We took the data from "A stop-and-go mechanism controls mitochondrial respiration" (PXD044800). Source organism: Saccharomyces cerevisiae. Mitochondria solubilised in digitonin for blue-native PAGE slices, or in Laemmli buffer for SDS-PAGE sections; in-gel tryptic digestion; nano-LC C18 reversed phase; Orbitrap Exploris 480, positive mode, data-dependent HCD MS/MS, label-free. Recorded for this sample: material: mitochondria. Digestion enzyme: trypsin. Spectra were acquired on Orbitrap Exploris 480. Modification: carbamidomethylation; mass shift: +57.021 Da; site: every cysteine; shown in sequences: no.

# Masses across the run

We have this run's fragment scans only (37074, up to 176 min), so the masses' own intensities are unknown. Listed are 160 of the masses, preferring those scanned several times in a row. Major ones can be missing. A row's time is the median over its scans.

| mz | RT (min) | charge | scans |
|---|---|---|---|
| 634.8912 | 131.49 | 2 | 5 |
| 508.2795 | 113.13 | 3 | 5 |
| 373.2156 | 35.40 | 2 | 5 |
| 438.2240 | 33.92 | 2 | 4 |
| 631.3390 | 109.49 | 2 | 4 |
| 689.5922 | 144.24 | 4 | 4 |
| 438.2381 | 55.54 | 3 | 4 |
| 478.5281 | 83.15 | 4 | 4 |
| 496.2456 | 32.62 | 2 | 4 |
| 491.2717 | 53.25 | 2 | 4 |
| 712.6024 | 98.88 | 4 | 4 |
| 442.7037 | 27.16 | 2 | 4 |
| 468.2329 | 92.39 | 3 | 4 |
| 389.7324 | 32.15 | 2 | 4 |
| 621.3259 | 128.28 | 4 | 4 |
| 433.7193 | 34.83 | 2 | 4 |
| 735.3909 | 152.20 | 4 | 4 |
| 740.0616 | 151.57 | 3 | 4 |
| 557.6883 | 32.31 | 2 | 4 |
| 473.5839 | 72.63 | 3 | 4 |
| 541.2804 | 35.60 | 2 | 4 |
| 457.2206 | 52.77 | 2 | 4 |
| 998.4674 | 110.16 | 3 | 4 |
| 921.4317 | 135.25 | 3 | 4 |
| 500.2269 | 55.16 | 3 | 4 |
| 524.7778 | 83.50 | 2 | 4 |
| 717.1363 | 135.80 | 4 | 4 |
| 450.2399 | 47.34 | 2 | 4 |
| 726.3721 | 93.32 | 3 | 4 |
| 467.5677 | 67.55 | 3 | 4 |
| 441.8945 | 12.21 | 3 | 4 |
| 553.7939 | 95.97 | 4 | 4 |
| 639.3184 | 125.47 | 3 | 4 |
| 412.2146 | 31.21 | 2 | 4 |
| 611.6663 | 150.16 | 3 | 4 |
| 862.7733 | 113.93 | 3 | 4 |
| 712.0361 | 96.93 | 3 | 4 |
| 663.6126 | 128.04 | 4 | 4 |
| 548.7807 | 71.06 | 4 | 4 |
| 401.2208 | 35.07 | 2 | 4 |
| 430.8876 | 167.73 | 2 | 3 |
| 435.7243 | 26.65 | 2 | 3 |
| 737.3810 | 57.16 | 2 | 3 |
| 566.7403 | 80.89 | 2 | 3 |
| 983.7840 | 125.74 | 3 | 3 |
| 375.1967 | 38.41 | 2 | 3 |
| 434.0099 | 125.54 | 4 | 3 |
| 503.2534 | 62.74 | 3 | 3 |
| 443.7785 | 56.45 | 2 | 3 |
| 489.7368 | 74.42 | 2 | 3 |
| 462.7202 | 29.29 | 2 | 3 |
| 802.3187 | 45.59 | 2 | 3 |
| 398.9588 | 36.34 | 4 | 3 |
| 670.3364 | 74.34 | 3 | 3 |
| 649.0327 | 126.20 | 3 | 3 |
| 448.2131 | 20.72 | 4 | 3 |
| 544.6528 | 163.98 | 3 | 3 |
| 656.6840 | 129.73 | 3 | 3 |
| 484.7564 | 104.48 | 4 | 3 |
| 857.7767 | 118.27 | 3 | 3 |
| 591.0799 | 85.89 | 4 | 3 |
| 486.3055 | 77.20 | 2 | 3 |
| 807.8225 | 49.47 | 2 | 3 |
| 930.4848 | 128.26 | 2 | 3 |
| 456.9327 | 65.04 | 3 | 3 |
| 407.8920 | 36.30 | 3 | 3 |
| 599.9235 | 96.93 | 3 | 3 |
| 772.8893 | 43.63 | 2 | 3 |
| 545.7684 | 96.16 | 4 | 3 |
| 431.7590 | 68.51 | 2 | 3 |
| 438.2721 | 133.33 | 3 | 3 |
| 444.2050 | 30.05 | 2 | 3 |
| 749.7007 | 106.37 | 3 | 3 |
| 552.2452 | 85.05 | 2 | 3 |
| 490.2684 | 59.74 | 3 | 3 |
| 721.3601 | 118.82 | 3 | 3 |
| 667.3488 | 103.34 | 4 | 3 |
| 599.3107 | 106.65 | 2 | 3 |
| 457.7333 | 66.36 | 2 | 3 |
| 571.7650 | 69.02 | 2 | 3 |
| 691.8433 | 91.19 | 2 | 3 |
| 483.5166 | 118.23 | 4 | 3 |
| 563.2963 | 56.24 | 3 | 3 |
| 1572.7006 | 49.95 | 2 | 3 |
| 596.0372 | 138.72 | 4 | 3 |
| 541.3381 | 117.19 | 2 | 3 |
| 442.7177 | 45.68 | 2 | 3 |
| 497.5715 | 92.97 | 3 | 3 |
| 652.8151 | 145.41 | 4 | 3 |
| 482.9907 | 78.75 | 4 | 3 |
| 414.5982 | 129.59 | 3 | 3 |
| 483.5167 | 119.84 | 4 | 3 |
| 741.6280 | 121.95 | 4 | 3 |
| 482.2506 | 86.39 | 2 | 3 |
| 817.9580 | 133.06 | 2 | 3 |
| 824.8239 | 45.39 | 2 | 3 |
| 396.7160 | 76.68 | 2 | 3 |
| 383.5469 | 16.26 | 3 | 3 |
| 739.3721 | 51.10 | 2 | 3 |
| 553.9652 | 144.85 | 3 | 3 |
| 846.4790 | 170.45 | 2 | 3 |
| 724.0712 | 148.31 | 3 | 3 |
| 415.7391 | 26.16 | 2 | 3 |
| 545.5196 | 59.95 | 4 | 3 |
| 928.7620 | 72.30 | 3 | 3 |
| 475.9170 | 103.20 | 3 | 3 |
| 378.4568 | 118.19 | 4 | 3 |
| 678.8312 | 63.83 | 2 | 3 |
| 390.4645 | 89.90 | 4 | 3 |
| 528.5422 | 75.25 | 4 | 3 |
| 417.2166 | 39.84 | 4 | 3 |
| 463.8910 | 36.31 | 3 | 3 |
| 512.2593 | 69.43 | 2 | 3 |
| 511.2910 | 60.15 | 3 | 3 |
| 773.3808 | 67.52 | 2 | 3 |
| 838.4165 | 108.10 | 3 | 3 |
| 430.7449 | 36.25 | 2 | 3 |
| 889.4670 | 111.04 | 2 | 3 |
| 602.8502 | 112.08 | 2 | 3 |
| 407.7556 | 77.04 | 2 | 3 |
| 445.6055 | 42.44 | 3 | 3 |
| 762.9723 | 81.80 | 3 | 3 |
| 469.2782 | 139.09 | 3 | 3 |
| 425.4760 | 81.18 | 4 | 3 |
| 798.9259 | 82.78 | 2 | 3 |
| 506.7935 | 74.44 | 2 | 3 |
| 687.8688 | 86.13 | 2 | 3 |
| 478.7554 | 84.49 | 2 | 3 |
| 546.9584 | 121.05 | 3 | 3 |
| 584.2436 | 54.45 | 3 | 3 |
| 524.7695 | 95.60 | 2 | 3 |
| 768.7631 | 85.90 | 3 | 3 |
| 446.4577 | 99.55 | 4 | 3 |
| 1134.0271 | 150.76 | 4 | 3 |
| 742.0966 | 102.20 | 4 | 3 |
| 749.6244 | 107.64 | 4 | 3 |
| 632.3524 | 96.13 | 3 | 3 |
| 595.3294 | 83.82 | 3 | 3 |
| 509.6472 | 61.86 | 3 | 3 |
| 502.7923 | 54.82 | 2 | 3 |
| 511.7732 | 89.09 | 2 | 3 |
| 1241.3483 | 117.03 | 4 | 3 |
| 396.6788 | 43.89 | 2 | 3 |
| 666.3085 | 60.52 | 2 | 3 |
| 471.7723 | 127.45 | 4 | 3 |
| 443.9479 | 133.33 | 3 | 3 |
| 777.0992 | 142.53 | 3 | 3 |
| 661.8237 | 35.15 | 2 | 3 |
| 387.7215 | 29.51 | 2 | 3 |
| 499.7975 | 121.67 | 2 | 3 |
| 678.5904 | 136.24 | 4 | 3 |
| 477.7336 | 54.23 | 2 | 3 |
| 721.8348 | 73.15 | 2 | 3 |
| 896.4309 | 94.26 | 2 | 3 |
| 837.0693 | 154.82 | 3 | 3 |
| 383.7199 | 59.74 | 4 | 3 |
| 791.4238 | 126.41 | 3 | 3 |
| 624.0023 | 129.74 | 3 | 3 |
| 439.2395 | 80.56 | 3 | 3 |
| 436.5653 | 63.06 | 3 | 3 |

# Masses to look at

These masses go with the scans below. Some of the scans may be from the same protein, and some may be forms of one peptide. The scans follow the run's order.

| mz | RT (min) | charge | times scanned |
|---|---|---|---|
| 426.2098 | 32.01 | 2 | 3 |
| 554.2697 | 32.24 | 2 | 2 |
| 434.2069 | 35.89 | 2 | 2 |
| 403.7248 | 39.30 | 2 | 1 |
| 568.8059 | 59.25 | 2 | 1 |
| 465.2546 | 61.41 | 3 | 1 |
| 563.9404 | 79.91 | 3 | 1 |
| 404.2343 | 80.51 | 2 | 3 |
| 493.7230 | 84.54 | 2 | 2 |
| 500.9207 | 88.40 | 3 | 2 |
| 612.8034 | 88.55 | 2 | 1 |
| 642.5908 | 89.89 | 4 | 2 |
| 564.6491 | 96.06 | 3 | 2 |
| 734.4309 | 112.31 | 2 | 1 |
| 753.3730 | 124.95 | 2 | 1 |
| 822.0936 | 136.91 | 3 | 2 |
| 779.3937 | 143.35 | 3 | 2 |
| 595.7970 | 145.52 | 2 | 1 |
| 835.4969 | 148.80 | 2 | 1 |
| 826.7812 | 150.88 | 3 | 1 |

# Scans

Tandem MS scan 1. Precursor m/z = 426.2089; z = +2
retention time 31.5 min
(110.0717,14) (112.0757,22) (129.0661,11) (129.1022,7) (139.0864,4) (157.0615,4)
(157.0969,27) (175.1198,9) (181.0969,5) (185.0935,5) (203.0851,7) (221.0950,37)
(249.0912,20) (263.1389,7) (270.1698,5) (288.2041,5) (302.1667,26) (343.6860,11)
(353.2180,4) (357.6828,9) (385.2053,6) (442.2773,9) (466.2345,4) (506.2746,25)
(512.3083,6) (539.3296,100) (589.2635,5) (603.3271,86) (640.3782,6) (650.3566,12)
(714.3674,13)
Labelled peaks:
- y1, 175.12
- y2, 288.20
- y4, 506.27
- y5, 603.33
- y5^2+, 302.17
- b2, 249.09
- y4-CH4SO, 442.28
- y5-CH4SO, 539.33
- y5-CH4SO^2+, 270.17
- y6-CH4SO, 640.38
- y6-H2O^2+, 343.69
- b2-CH4SO, 185.09
- a2, 221.10
Matches:
1. M(+15.99)TPAM(+15.99)IR: very strong

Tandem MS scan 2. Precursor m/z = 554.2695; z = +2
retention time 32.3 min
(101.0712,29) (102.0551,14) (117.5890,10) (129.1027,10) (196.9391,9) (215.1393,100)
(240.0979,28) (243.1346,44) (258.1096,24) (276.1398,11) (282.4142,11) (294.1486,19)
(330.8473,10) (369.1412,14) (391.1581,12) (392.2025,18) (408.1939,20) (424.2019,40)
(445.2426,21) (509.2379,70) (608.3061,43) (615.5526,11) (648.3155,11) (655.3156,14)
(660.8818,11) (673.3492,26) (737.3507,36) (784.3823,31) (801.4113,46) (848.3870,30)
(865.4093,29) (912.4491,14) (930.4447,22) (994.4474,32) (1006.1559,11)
Labelled peaks:
- y2, 294.15
- y3, 408.19
- y4, 509.24
- y5, 608.31
- y6, 737.35
- y7, 865.41
- y8, 994.45
- b2, 243.13
- y1-H2O, 129.10
- y2-H2O, 276.14
- y4-CH4SO, 445.24
- y6-CH4SO, 673.35
- y7-CH4SO, 801.41
- y7-NH3, 848.39
- y7-H2O^2+, 424.20
- a2, 215.14
- int(EQ-H2O), 240.10
- int(EQ), 258.11
- Q immonium, 101.07
- E immonium, 102.06
Matches:
1. IEQEVTNM(+15.99)K: very strong

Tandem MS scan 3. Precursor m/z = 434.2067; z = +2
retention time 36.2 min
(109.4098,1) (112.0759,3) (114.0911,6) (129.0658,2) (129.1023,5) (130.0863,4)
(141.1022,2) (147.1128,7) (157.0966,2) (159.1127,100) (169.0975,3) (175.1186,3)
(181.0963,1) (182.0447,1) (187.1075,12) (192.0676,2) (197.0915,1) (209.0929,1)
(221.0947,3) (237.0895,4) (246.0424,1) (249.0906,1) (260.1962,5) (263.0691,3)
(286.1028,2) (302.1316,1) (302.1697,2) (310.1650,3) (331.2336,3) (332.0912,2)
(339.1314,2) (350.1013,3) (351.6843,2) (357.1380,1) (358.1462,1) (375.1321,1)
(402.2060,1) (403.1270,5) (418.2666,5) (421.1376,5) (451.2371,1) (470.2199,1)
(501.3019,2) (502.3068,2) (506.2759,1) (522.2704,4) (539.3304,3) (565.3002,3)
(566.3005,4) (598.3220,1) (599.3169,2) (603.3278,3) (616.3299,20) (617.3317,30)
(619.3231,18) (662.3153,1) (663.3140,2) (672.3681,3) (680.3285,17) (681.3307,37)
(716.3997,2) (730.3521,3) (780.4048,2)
Labelled peaks:
- y1, 175.12
- y3, 451.24
- y4, 522.27
- y5, 619.32
- y5^2+, 310.17
- b2, 249.09
- y6-H2O^2+, 351.68
- a2, 221.09
- precursor-CH4SO^2+, 402.21
Matches:
1. M(+15.99)TPAM(+31.99)IR: weak

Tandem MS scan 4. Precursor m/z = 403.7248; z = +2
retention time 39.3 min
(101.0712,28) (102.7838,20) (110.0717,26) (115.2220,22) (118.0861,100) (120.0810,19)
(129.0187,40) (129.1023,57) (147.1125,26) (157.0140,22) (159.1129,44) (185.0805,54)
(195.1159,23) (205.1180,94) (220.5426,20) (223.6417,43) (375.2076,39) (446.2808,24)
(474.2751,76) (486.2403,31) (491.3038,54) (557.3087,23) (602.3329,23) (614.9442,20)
Labelled peaks:
- y1, 118.09
- y2, 205.12
- b3, 375.21
- b4, 474.28
- b5, 602.33
- a4, 446.28
- Q immonium, 101.07
Matches:
1. KVM(+15.99)VQSV: very strong

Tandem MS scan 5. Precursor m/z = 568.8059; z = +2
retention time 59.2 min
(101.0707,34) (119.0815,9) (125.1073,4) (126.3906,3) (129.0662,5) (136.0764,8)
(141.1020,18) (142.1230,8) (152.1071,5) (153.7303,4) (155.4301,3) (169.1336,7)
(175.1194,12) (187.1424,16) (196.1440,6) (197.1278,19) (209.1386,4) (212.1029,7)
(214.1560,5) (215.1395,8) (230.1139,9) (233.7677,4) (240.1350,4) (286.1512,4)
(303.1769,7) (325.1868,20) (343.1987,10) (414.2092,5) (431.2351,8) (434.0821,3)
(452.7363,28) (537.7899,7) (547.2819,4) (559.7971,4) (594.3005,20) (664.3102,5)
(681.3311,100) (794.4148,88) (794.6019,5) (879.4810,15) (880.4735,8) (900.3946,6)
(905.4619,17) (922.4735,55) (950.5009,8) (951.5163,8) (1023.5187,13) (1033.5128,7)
Labelled peaks:
- y1, 175.12
- y2, 303.18
- y3, 431.24
- y4, 594.30
- y5, 681.33
- y6, 794.41
- y7, 922.47
- y8, 1023.52
- b2, 215.14
- b3, 343.20
- y2-NH3, 286.15
- y3-NH3, 414.21
- y5-NH3, 664.31
- y7-H2O^2+, 452.74
- b2-H2O, 197.13
- b3-H2O, 325.19
- a2, 187.14
- precursor-H2O^2+, 559.80
- int(TQ-H2O), 212.10
- int(TQ), 230.11
- Q immonium, 101.07
- Y immonium, 136.08
Matches:
1. LTQLSYQQR: very strong

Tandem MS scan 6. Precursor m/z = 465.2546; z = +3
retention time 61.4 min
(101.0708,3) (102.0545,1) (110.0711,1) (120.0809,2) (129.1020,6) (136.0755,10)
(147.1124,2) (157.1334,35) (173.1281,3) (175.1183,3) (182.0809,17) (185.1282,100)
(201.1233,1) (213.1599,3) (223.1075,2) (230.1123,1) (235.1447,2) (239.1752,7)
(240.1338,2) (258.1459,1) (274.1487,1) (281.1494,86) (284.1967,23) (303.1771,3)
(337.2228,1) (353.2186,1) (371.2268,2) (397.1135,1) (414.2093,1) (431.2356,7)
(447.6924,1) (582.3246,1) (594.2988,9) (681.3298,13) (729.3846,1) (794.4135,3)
Relative to scan 5, the neutral mass is about 257.14 Da heavier. The peaks in common include that scan's y1, y2, y3, y4, y5 and y6.
Labelled peaks:
- y1, 175.12
- y2, 303.18
- y3, 431.24
- y4, 594.30
- y5, 681.33
- y6, 794.41
- b2, 258.15
- b3, 371.23
- y3-NH3, 414.21
- b2-H2O, 240.13
- b3-H2O, 353.22
- b5-H2O, 582.32
- a1, 102.05
- Q immonium, 101.07
- Y immonium, 136.08
Matches:
1. EKLTQLSYQQR: very strong

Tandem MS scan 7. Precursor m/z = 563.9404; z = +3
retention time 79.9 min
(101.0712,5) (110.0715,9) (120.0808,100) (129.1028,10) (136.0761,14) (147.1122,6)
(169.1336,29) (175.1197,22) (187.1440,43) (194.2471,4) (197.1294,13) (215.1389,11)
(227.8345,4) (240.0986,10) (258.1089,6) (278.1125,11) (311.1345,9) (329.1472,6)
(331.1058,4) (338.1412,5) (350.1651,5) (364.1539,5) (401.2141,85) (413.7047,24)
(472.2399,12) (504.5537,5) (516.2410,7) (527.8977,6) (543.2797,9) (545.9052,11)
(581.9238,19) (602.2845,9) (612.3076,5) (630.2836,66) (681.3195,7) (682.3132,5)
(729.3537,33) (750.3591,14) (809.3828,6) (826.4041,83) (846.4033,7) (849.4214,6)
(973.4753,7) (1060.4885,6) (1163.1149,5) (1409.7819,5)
Labelled peaks:
- y1, 175.12
- y3, 401.21
- y4, 516.24
- y5, 630.28
- y6, 729.35
- y7, 826.40
- y7^2+, 413.70
- y8, 973.48
- b2, 215.14
- b4, 472.24
- b5, 543.28
- y7-NH3, 809.38
- b2-H2O, 197.13
- b8-H2O, 846.40
- a2, 187.14
- int(EQ-H2O), 240.10
- int(EQ), 258.11
- int(EQA-H2O), 311.13
- int(EQA), 329.15
- Q immonium, 101.07
- F immonium, 120.08
Matches:
1. TIEQASSFPVNDPER: very strong

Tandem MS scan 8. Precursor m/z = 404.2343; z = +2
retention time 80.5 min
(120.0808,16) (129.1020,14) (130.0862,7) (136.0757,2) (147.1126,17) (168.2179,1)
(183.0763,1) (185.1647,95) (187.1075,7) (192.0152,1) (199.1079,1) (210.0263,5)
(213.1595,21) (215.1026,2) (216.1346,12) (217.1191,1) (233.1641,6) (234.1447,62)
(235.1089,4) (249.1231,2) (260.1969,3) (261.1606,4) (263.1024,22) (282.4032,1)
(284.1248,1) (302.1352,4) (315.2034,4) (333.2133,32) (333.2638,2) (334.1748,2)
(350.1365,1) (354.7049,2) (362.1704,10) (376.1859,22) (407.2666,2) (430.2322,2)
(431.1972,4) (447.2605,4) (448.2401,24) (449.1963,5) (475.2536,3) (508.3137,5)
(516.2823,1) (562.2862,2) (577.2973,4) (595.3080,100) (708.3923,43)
Labelled peaks:
- y1, 147.11
- y2, 234.14
- y3, 333.21
- y4, 448.24
- y5, 595.31
- y6, 708.39
- b2, 213.16
- b4, 475.25
- y1-H2O, 129.10
- y1-NH3, 130.09
- y2-H2O, 216.13
- y2-NH3, 217.12
- y3-H2O, 315.20
- y4-H2O, 430.23
- y5-H2O, 577.30
- a2, 185.16
- a4, 447.26
- int(VS), 187.11
- int(DV), 215.10
- int(LF-CO), 233.16
- int(FD-CO), 235.11
- int(LF), 261.16
- int(FD), 263.10
- int(DVS-H2O), 284.12
- int(DVS), 302.14
- int(FDV), 362.17
- int(LFD), 376.19
- F immonium, 120.08
Matches:
1. VLFDVSK: very strong

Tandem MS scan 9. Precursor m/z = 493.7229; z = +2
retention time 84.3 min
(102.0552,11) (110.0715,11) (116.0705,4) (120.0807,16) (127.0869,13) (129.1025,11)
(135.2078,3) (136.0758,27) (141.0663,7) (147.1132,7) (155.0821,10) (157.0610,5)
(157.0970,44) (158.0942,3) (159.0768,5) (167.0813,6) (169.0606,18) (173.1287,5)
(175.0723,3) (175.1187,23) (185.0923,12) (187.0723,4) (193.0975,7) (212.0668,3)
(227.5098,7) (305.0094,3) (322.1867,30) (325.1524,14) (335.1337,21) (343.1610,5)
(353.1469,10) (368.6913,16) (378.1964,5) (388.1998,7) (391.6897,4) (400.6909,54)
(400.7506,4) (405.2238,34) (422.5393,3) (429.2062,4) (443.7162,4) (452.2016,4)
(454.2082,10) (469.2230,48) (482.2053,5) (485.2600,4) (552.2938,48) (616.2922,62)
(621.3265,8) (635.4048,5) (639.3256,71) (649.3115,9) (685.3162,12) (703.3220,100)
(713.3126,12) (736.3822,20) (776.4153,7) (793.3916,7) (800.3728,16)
Labelled peaks:
- y1, 175.12
- y2, 322.19
- y3, 469.22
- y4, 616.29
- y5, 703.32
- y6, 800.37
- y6^2+, 400.69
- y7^2+, 429.21
- b2, 187.07
- y1-NH3, 158.09
- y3-CH4SO, 405.22
- y3-NH3, 452.20
- y4-CH4SO, 552.29
- y5-CH4SO, 639.33
- y5-H2O, 685.32
- y5-H2O^2+, 343.16
- y6-CH4SO^2+, 368.69
- y6-H2O^2+, 391.69
- b2-H2O, 169.06
- b4-H2O, 353.15
- a1, 102.06
- a2, 159.08
- int(GP-CO), 127.09
- int(GP), 155.08
- int(PS-CO), 157.10
- int(PS-H2O), 167.08
- int(PS), 185.09
- F immonium, 120.08
Matches:
1. EGPSFM(+15.99)FR: very strong

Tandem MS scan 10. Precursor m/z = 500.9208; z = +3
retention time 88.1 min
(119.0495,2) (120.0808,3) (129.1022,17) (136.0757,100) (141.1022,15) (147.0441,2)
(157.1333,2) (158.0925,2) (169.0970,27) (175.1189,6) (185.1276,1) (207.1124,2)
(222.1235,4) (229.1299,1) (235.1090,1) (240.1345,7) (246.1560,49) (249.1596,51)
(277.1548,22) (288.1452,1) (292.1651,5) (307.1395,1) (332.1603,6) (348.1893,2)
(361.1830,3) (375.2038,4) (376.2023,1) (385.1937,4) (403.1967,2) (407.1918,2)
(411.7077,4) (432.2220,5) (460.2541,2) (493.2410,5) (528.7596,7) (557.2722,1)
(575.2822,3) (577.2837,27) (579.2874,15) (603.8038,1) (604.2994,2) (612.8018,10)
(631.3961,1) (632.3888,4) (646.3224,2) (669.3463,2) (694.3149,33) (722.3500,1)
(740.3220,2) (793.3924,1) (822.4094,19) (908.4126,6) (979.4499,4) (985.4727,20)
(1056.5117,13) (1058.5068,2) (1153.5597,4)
Labelled peaks:
- y1, 175.12
- y2, 246.16
- y3, 361.18
- y4, 432.22
- y5, 579.29
- y6, 694.31
- y7, 822.41
- y7^2+, 411.71
- y8, 985.47
- y8^2+, 493.24
- y9, 1056.51
- y9^2+, 528.76
- y10, 1153.56
- y10^2+, 577.28
- y10^3+, 385.19
- y11^2+, 612.80
- y12^2+, 669.35
- b2, 277.15
- b3, 348.19
- y1-NH3, 158.09
- y2-NH3, 229.13
- y7-NH3^2+, 403.20
- y11-H2O^2+, 603.80
- a2, 249.16
- int(AP-CO), 141.10
- int(LA-CO), 157.13
- int(AP), 169.10
- int(LA), 185.13
- int(AY-CO), 207.11
- int(AY), 235.11
- int(APA), 240.13
- int(YK), 292.17
- int(PAY), 332.16
- int(YKD), 407.19
- int(PAYK), 460.25
- int(PAYKD), 575.28
- int(PAYKDF), 722.35
- F immonium, 120.08
- Y immonium, 136.08
Matches:
1. YLAPAYKDFADAR: very strong

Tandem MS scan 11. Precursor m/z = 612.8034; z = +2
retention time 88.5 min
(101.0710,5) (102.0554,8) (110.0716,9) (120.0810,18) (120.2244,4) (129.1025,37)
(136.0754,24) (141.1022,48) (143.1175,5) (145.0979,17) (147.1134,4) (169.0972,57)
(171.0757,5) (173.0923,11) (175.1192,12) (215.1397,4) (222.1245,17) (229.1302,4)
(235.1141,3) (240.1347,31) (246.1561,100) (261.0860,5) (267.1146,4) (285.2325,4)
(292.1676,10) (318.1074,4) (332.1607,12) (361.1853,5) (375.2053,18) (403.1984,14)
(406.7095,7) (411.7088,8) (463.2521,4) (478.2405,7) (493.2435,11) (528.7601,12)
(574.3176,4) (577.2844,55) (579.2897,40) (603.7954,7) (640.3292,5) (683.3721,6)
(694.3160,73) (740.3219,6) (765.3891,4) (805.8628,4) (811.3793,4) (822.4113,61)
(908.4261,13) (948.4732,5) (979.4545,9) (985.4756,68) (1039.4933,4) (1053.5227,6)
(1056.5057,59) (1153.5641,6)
Relative to scan 10, the neutral mass is about 276.15 Da lighter. Recurring here: that scan's y7, y7^2+, y8, y8^2+, y9, y9^2+, y10 and y10^2+.
Labelled peaks:
- y1, 175.12
- y2, 246.16
- y3, 361.19
- y5, 579.29
- y6, 694.32
- y7, 822.41
- y7^2+, 411.71
- y8, 985.48
- y8^2+, 493.24
- y9, 1056.51
- y9^2+, 528.76
- y10, 1153.56
- y10^2+, 577.28
- b2, 169.10
- b3, 240.13
- b4, 403.20
- b9, 979.45
- y2-NH3, 229.13
- y9-NH3, 1039.49
- b3-H2O, 222.12
- a2, 141.10
- a4, 375.21
- precursor-H2O^2+, 603.80
- int(YK), 292.17
- int(PAY), 332.16
- F immonium, 120.08
- Y immonium, 136.08
Matches:
1. APAYKDFADAR: very strong

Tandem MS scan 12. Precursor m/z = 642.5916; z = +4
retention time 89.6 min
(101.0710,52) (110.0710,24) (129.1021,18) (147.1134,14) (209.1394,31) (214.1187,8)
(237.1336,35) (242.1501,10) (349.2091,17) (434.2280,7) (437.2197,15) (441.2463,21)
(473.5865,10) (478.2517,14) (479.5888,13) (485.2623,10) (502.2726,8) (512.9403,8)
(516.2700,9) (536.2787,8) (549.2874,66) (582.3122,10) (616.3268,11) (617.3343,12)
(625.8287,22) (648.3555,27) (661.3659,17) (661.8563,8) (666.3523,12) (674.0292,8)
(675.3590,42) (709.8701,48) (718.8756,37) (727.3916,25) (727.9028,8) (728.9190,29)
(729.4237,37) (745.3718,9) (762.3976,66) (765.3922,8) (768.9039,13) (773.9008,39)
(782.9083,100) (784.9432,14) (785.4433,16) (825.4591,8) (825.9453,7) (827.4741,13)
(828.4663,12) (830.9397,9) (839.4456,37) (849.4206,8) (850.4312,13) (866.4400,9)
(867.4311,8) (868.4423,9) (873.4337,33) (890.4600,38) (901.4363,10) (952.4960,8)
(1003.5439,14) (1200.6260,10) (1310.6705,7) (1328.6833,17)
Labelled peaks:
- y1, 147.11
- y3, 349.21
- y4, 478.25
- y5, 549.29
- y6, 648.36
- y7, 762.40
- y8, 890.46
- y9, 1003.54
- y9^2+, 502.27
- y17^2+, 952.50
- b2, 237.13
- b4, 437.22
- b5, 536.28
- b10^2+, 582.31
- b11^2+, 625.83
- b12^2+, 675.36
- b13^2+, 718.88
- b13^3+, 479.59
- b14^2+, 782.91
- b15^2+, 839.45
- y1-H2O, 129.10
- y7-NH3, 745.37
- y8-NH3, 873.43
- y11-H2O, 1200.63
- b12-H2O^2+, 666.35
- b13-H2O^2+, 709.87
- b14-H2O^2+, 773.90
- b15-NH3^2+, 830.94
- a2, 209.14
- int(NV), 214.12
- Q immonium, 101.07
- H immonium, 110.07
Matches:
1. HVEAVKDRIDSVSQLQNVAETTK: very strong
Likely also present: AVAHTVADTLQPGLPHKPLPSDLGK, 4+, precursor 641.36. Ions: b3 242.15, y6 616.33, b8 765.39, b9 866.44

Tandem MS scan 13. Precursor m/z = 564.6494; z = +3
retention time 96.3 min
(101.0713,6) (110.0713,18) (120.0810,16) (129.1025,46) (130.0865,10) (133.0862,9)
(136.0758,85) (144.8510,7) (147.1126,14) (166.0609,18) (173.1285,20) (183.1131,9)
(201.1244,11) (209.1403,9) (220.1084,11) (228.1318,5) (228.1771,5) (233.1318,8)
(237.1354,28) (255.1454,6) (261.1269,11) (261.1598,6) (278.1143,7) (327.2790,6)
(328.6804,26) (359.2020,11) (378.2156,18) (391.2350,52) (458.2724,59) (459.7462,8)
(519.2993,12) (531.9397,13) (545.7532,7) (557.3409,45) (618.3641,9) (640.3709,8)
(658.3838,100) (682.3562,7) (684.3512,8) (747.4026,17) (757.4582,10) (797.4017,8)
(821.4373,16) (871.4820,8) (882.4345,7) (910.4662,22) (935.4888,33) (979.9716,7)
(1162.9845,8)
Labelled peaks:
- y3, 359.20
- y4, 458.27
- y5, 557.34
- y7, 757.46
- b6, 658.38
- b7, 821.44
- b8, 935.49
- y2-NH3, 255.15
- b6-H2O, 640.37
- int(SL-CO), 173.13
- int(SL-H2O), 183.11
- int(SL), 201.12
- int(YN), 278.11
- Y immonium, 136.08
Matches:
1. KLDTSLYNVTVVSPR: strong

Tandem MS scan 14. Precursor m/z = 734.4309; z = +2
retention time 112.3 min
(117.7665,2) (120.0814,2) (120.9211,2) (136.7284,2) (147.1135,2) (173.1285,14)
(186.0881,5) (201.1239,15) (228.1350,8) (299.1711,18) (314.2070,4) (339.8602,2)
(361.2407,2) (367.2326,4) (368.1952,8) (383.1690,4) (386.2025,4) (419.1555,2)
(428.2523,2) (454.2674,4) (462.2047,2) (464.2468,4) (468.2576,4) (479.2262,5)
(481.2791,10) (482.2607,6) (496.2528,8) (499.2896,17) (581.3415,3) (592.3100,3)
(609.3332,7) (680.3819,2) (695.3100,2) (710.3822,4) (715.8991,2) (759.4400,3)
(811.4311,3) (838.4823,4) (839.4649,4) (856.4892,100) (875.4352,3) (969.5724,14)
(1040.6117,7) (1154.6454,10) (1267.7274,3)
Labelled peaks:
- y1, 147.11
- y3, 361.24
- y7, 759.44
- y8, 856.49
- y9, 969.57
- y10, 1040.61
- y11, 1154.65
- y12, 1267.73
- b2, 201.12
- b3, 314.21
- b4, 428.25
- b5, 499.29
- y8-H2O, 838.48
- y8-NH3, 839.46
- b5-H2O, 481.28
- b5-NH3, 482.26
- a2, 173.13
- int(NA), 186.09
- int(IN), 228.14
- int(INA), 299.17
- int(PGNN), 383.17
- int(PGNNI), 496.25
- int(PGNNIL), 609.33
Matches:
1. SIINAIPGNNILTK: very strong

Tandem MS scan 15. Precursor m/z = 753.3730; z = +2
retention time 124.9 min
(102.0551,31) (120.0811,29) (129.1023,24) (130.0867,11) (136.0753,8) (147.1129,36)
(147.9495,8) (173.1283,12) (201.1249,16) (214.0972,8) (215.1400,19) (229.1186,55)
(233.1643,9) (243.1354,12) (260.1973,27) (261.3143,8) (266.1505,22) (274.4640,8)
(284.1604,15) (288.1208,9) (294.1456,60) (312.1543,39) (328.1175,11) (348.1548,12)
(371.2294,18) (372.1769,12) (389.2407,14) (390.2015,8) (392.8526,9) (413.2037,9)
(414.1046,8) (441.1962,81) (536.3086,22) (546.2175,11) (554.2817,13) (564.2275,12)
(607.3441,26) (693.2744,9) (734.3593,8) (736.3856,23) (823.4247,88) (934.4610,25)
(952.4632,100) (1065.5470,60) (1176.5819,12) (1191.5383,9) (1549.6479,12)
Labelled peaks:
- y1, 147.11
- y2, 260.20
- y3, 389.24
- y4, 536.31
- y5, 607.34
- y6, 736.39
- y7, 823.42
- y8, 952.46
- y9, 1065.55
- b3, 312.15
- b4, 441.20
- b5, 554.28
- y1-H2O, 129.10
- y1-NH3, 130.09
- y3-H2O, 371.23
- y8-H2O, 934.46
- y10-H2O, 1176.58
- b3-H2O, 294.15
- a1, 102.06
- a3, 284.16
- a4, 413.20
- int(VE-CO), 201.12
- int(EL-CO), 215.14
- int(VE), 229.12
- int(EL), 243.14
- int(SEA), 288.12
- int(EAF), 348.15
- int(ELE), 372.18
- int(FEL), 390.20
- F immonium, 120.08
Matches:
1. ET(-18.01)VELESEAFELK: weak
2. E(-18.01)TVELESEAFELK: very weak
Same sequence; the site is what is uncertain.

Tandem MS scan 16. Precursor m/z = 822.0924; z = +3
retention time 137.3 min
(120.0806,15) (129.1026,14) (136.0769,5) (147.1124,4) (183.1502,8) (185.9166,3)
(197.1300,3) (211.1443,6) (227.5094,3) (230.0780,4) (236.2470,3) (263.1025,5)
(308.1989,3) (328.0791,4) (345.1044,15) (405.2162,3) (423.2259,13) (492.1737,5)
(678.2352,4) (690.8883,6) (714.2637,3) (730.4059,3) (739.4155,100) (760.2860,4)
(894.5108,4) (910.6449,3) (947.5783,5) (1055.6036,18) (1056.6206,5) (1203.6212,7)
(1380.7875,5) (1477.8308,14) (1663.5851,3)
Labelled peaks:
- y1, 147.11
- y9, 1055.60
- y12, 1380.79
- y12^2+, 690.89
- y13, 1477.83
- y13^2+, 739.42
- b2, 230.08
- b3, 345.10
- b4, 492.17
- b6, 678.24
- y1-H2O, 129.10
- y13-H2O^2+, 730.41
- b3-NH3, 328.08
- b7-NH3, 760.29
- int(PI-CO), 183.15
- int(VP), 197.13
- int(PI), 211.14
- int(DF), 263.10
- int(PIP), 308.20
- int(PPID), 423.23
- F immonium, 120.08
Matches:
1. DNDFADVPIPPIDPQELEALKK: strong

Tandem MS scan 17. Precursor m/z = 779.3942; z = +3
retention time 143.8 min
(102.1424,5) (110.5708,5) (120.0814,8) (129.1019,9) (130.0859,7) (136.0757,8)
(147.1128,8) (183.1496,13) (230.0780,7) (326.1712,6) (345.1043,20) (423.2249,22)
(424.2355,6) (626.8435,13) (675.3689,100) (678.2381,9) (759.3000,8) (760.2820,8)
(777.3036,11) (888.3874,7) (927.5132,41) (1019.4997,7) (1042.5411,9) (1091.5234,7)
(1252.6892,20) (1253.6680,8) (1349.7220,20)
Against scan 16, this peptide measures about 128.09 Da lighter. The peaks in common include scan 16's b2, b3, b6 and y1. Shifted by that mass, divided by the ion's charge: that scan's y9 to 927.51 (y8 here), y12 to 1252.69 (y11 here), y12^2+ to 626.84 (y11^2+ here), y13 to 1349.72 (y12 here), y13^2+ to 675.37 (y12^2+ here).
Labelled peaks:
- y1, 147.11
- y8, 927.51
- y9, 1042.54
- y11, 1252.69
- y11^2+, 626.84
- y12, 1349.72
- y12^2+, 675.37
- b2, 230.08
- b3, 345.10
- b6, 678.24
- b7, 777.30
- y1-H2O, 129.10
- y1-NH3, 130.09
- b7-H2O, 759.30
- b7-NH3, 760.28
- int(PID), 326.17
- int(PPID), 423.22
- F immonium, 120.08
Matches:
1. DNDFADVPIPPIDPQELEALK: strong

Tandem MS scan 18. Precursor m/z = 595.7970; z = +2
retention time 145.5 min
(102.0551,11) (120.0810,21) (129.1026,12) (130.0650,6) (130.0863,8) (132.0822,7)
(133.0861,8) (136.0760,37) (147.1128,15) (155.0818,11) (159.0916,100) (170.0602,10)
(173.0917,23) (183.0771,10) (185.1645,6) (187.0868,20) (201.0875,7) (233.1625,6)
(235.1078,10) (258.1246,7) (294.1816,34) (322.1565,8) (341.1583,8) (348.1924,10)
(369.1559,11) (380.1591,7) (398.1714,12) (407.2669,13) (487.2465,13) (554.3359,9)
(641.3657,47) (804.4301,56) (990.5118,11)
Labelled peaks:
- y1, 147.11
- y2, 294.18
- y3, 407.27
- y4, 554.34
- y5, 641.37
- y6, 804.43
- y7, 990.51
- b2, 201.09
- y1-H2O, 129.10
- y1-NH3, 130.09
- y7-NH3^2+, 487.25
- b2-H2O, 183.08
- b3-H2O, 369.16
- a1, 102.06
- a2, 173.09
- int(SF), 235.11
- int(AW), 258.12
- int(SFL), 348.19
- int(YSF-H2O), 380.16
- int(YSF), 398.17
- F immonium, 120.08
- Y immonium, 136.08
- W immonium, 159.09
Matches:
1. EAWYSFLFK: very strong

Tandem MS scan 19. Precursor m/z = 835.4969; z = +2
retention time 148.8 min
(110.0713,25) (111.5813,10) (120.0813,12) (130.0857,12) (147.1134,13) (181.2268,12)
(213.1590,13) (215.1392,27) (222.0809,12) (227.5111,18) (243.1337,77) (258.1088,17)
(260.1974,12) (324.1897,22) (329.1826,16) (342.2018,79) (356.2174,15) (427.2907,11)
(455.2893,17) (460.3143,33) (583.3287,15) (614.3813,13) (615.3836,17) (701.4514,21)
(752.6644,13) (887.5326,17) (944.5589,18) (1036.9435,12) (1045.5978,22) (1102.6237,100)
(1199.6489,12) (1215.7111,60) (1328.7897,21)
Labelled peaks:
- y1, 147.11
- y2, 260.20
- y4, 460.31
- y7, 701.45
- y8, 887.53
- y9, 944.56
- y10, 1045.60
- y11, 1102.62
- y12, 1215.71
- y13, 1328.79
- b2, 243.13
- b3, 342.20
- b4, 455.29
- y1-NH3, 130.09
- b3-H2O, 324.19
- a2, 215.14
- a4, 427.29
- int(LV), 213.16
- int(LGTG), 329.18
Matches:
1. ELVILGTGWGAISLLK: very strong

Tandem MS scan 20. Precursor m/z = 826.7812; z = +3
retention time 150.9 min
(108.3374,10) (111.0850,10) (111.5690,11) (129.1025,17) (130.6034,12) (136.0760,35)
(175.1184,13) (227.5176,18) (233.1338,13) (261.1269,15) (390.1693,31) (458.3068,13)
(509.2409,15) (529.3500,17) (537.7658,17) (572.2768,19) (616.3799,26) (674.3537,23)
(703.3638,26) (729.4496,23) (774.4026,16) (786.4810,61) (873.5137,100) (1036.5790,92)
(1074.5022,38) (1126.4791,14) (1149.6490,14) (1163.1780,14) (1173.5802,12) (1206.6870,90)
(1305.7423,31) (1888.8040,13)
Labelled peaks:
- y1, 175.12
- y4, 458.31
- y5, 529.35
- y6, 616.38
- y7, 729.45
- y8, 786.48
- y9, 873.51
- y10, 1036.58
- y11, 1149.65
- y12, 1206.69
- y13, 1305.74
- b2, 261.13
- b3, 390.17
- b6, 703.36
- b7, 774.40
- b10, 1074.50
- b11, 1173.58
- b5-H2O, 572.28
- a2, 233.13
- Y immonium, 136.08
Matches:
1. M(+15.99)LESILANEGVVGLYSGLSAAVLR: very strong

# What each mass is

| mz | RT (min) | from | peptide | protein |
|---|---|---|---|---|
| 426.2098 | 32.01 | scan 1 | M(+15.99)TPAM(+15.99)IR | COA3 |
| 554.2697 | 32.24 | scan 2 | IEQEVTNM(+15.99)K | FMP32 |
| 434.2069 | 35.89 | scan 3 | M(+15.99)TPAM(+31.99)IR (only a guess) | COA3, if the peptide is right |
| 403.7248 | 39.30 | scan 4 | KVM(+15.99)VQSV | NDE2 |
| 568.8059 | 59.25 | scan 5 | LTQLSYQQR | FMP32 |
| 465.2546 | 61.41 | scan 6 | EKLTQLSYQQR | FMP32 |
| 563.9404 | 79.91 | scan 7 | TIEQASSFPVNDPER | NDE2 |
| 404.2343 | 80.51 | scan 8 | VLFDVSK | ATP4 |
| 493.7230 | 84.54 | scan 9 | EGPSFM(+15.99)FR | DIC1 |
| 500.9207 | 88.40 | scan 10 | YLAPAYKDFADAR | ATP4 |
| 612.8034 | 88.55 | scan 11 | APAYKDFADAR | ATP4 |
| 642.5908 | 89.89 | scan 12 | HVEAVKDRIDSVSQLQNVAETTK | ATP4 |
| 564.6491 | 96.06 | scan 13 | KLDTSLYNVTVVSPR | NDE2 |
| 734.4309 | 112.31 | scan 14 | SIINAIPGNNILTK | ATP4 |
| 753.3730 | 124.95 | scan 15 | ET(-18.01)VELESEAFELK (site uncertain) | ATP4 |
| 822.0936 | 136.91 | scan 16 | DNDFADVPIPPIDPQELEALKK | COA3 |
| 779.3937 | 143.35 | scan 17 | DNDFADVPIPPIDPQELEALK | COA3 |
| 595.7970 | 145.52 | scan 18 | EAWYSFLFK | SCO1 |
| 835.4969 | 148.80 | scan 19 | ELVILGTGWGAISLLK | NDE2 |
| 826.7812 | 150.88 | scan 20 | M(+15.99)LESILANEGVVGLYSGLSAAVLR | DIC1 |

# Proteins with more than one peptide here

- Scans 1, 16 and 17: 3 peptides of Cytochrome c oxidase assembly factor 3, mitochondrial (COA3, Q3E7B2). These scans cover residues 16-22 and 56-77 of its 85 residues. Scan 3 may belong here too.
- Scans 2, 5 and 6: 3 peptides of Protein FMP32, mitochondrial (FMP32, P43557). These scans cover residues 77-87 and 166-174 of its 207 residues.
- Scans 4, 7, 13 and 19: 4 peptides of External NADH-ubiquinone oxidoreductase 2, mitochondrial (NDE2, Q07500). These scans cover residues 99-129, 182-188 and 242-256 of its 545 residues.
- Scans 8, 10, 11, 12, 14 and 15: 6 peptides of ATP synthase subunit 4, mitochondrial (ATP4, P05626). These scans cover residues 52-65, 107-119 and 134-176 of its 244 residues.
- Scans 9 and 20: 2 peptides of Mitochondrial dicarboxylate transporter (DIC1, Q06143). These scans cover residues 54-77 and 256-263 of its 298 residues.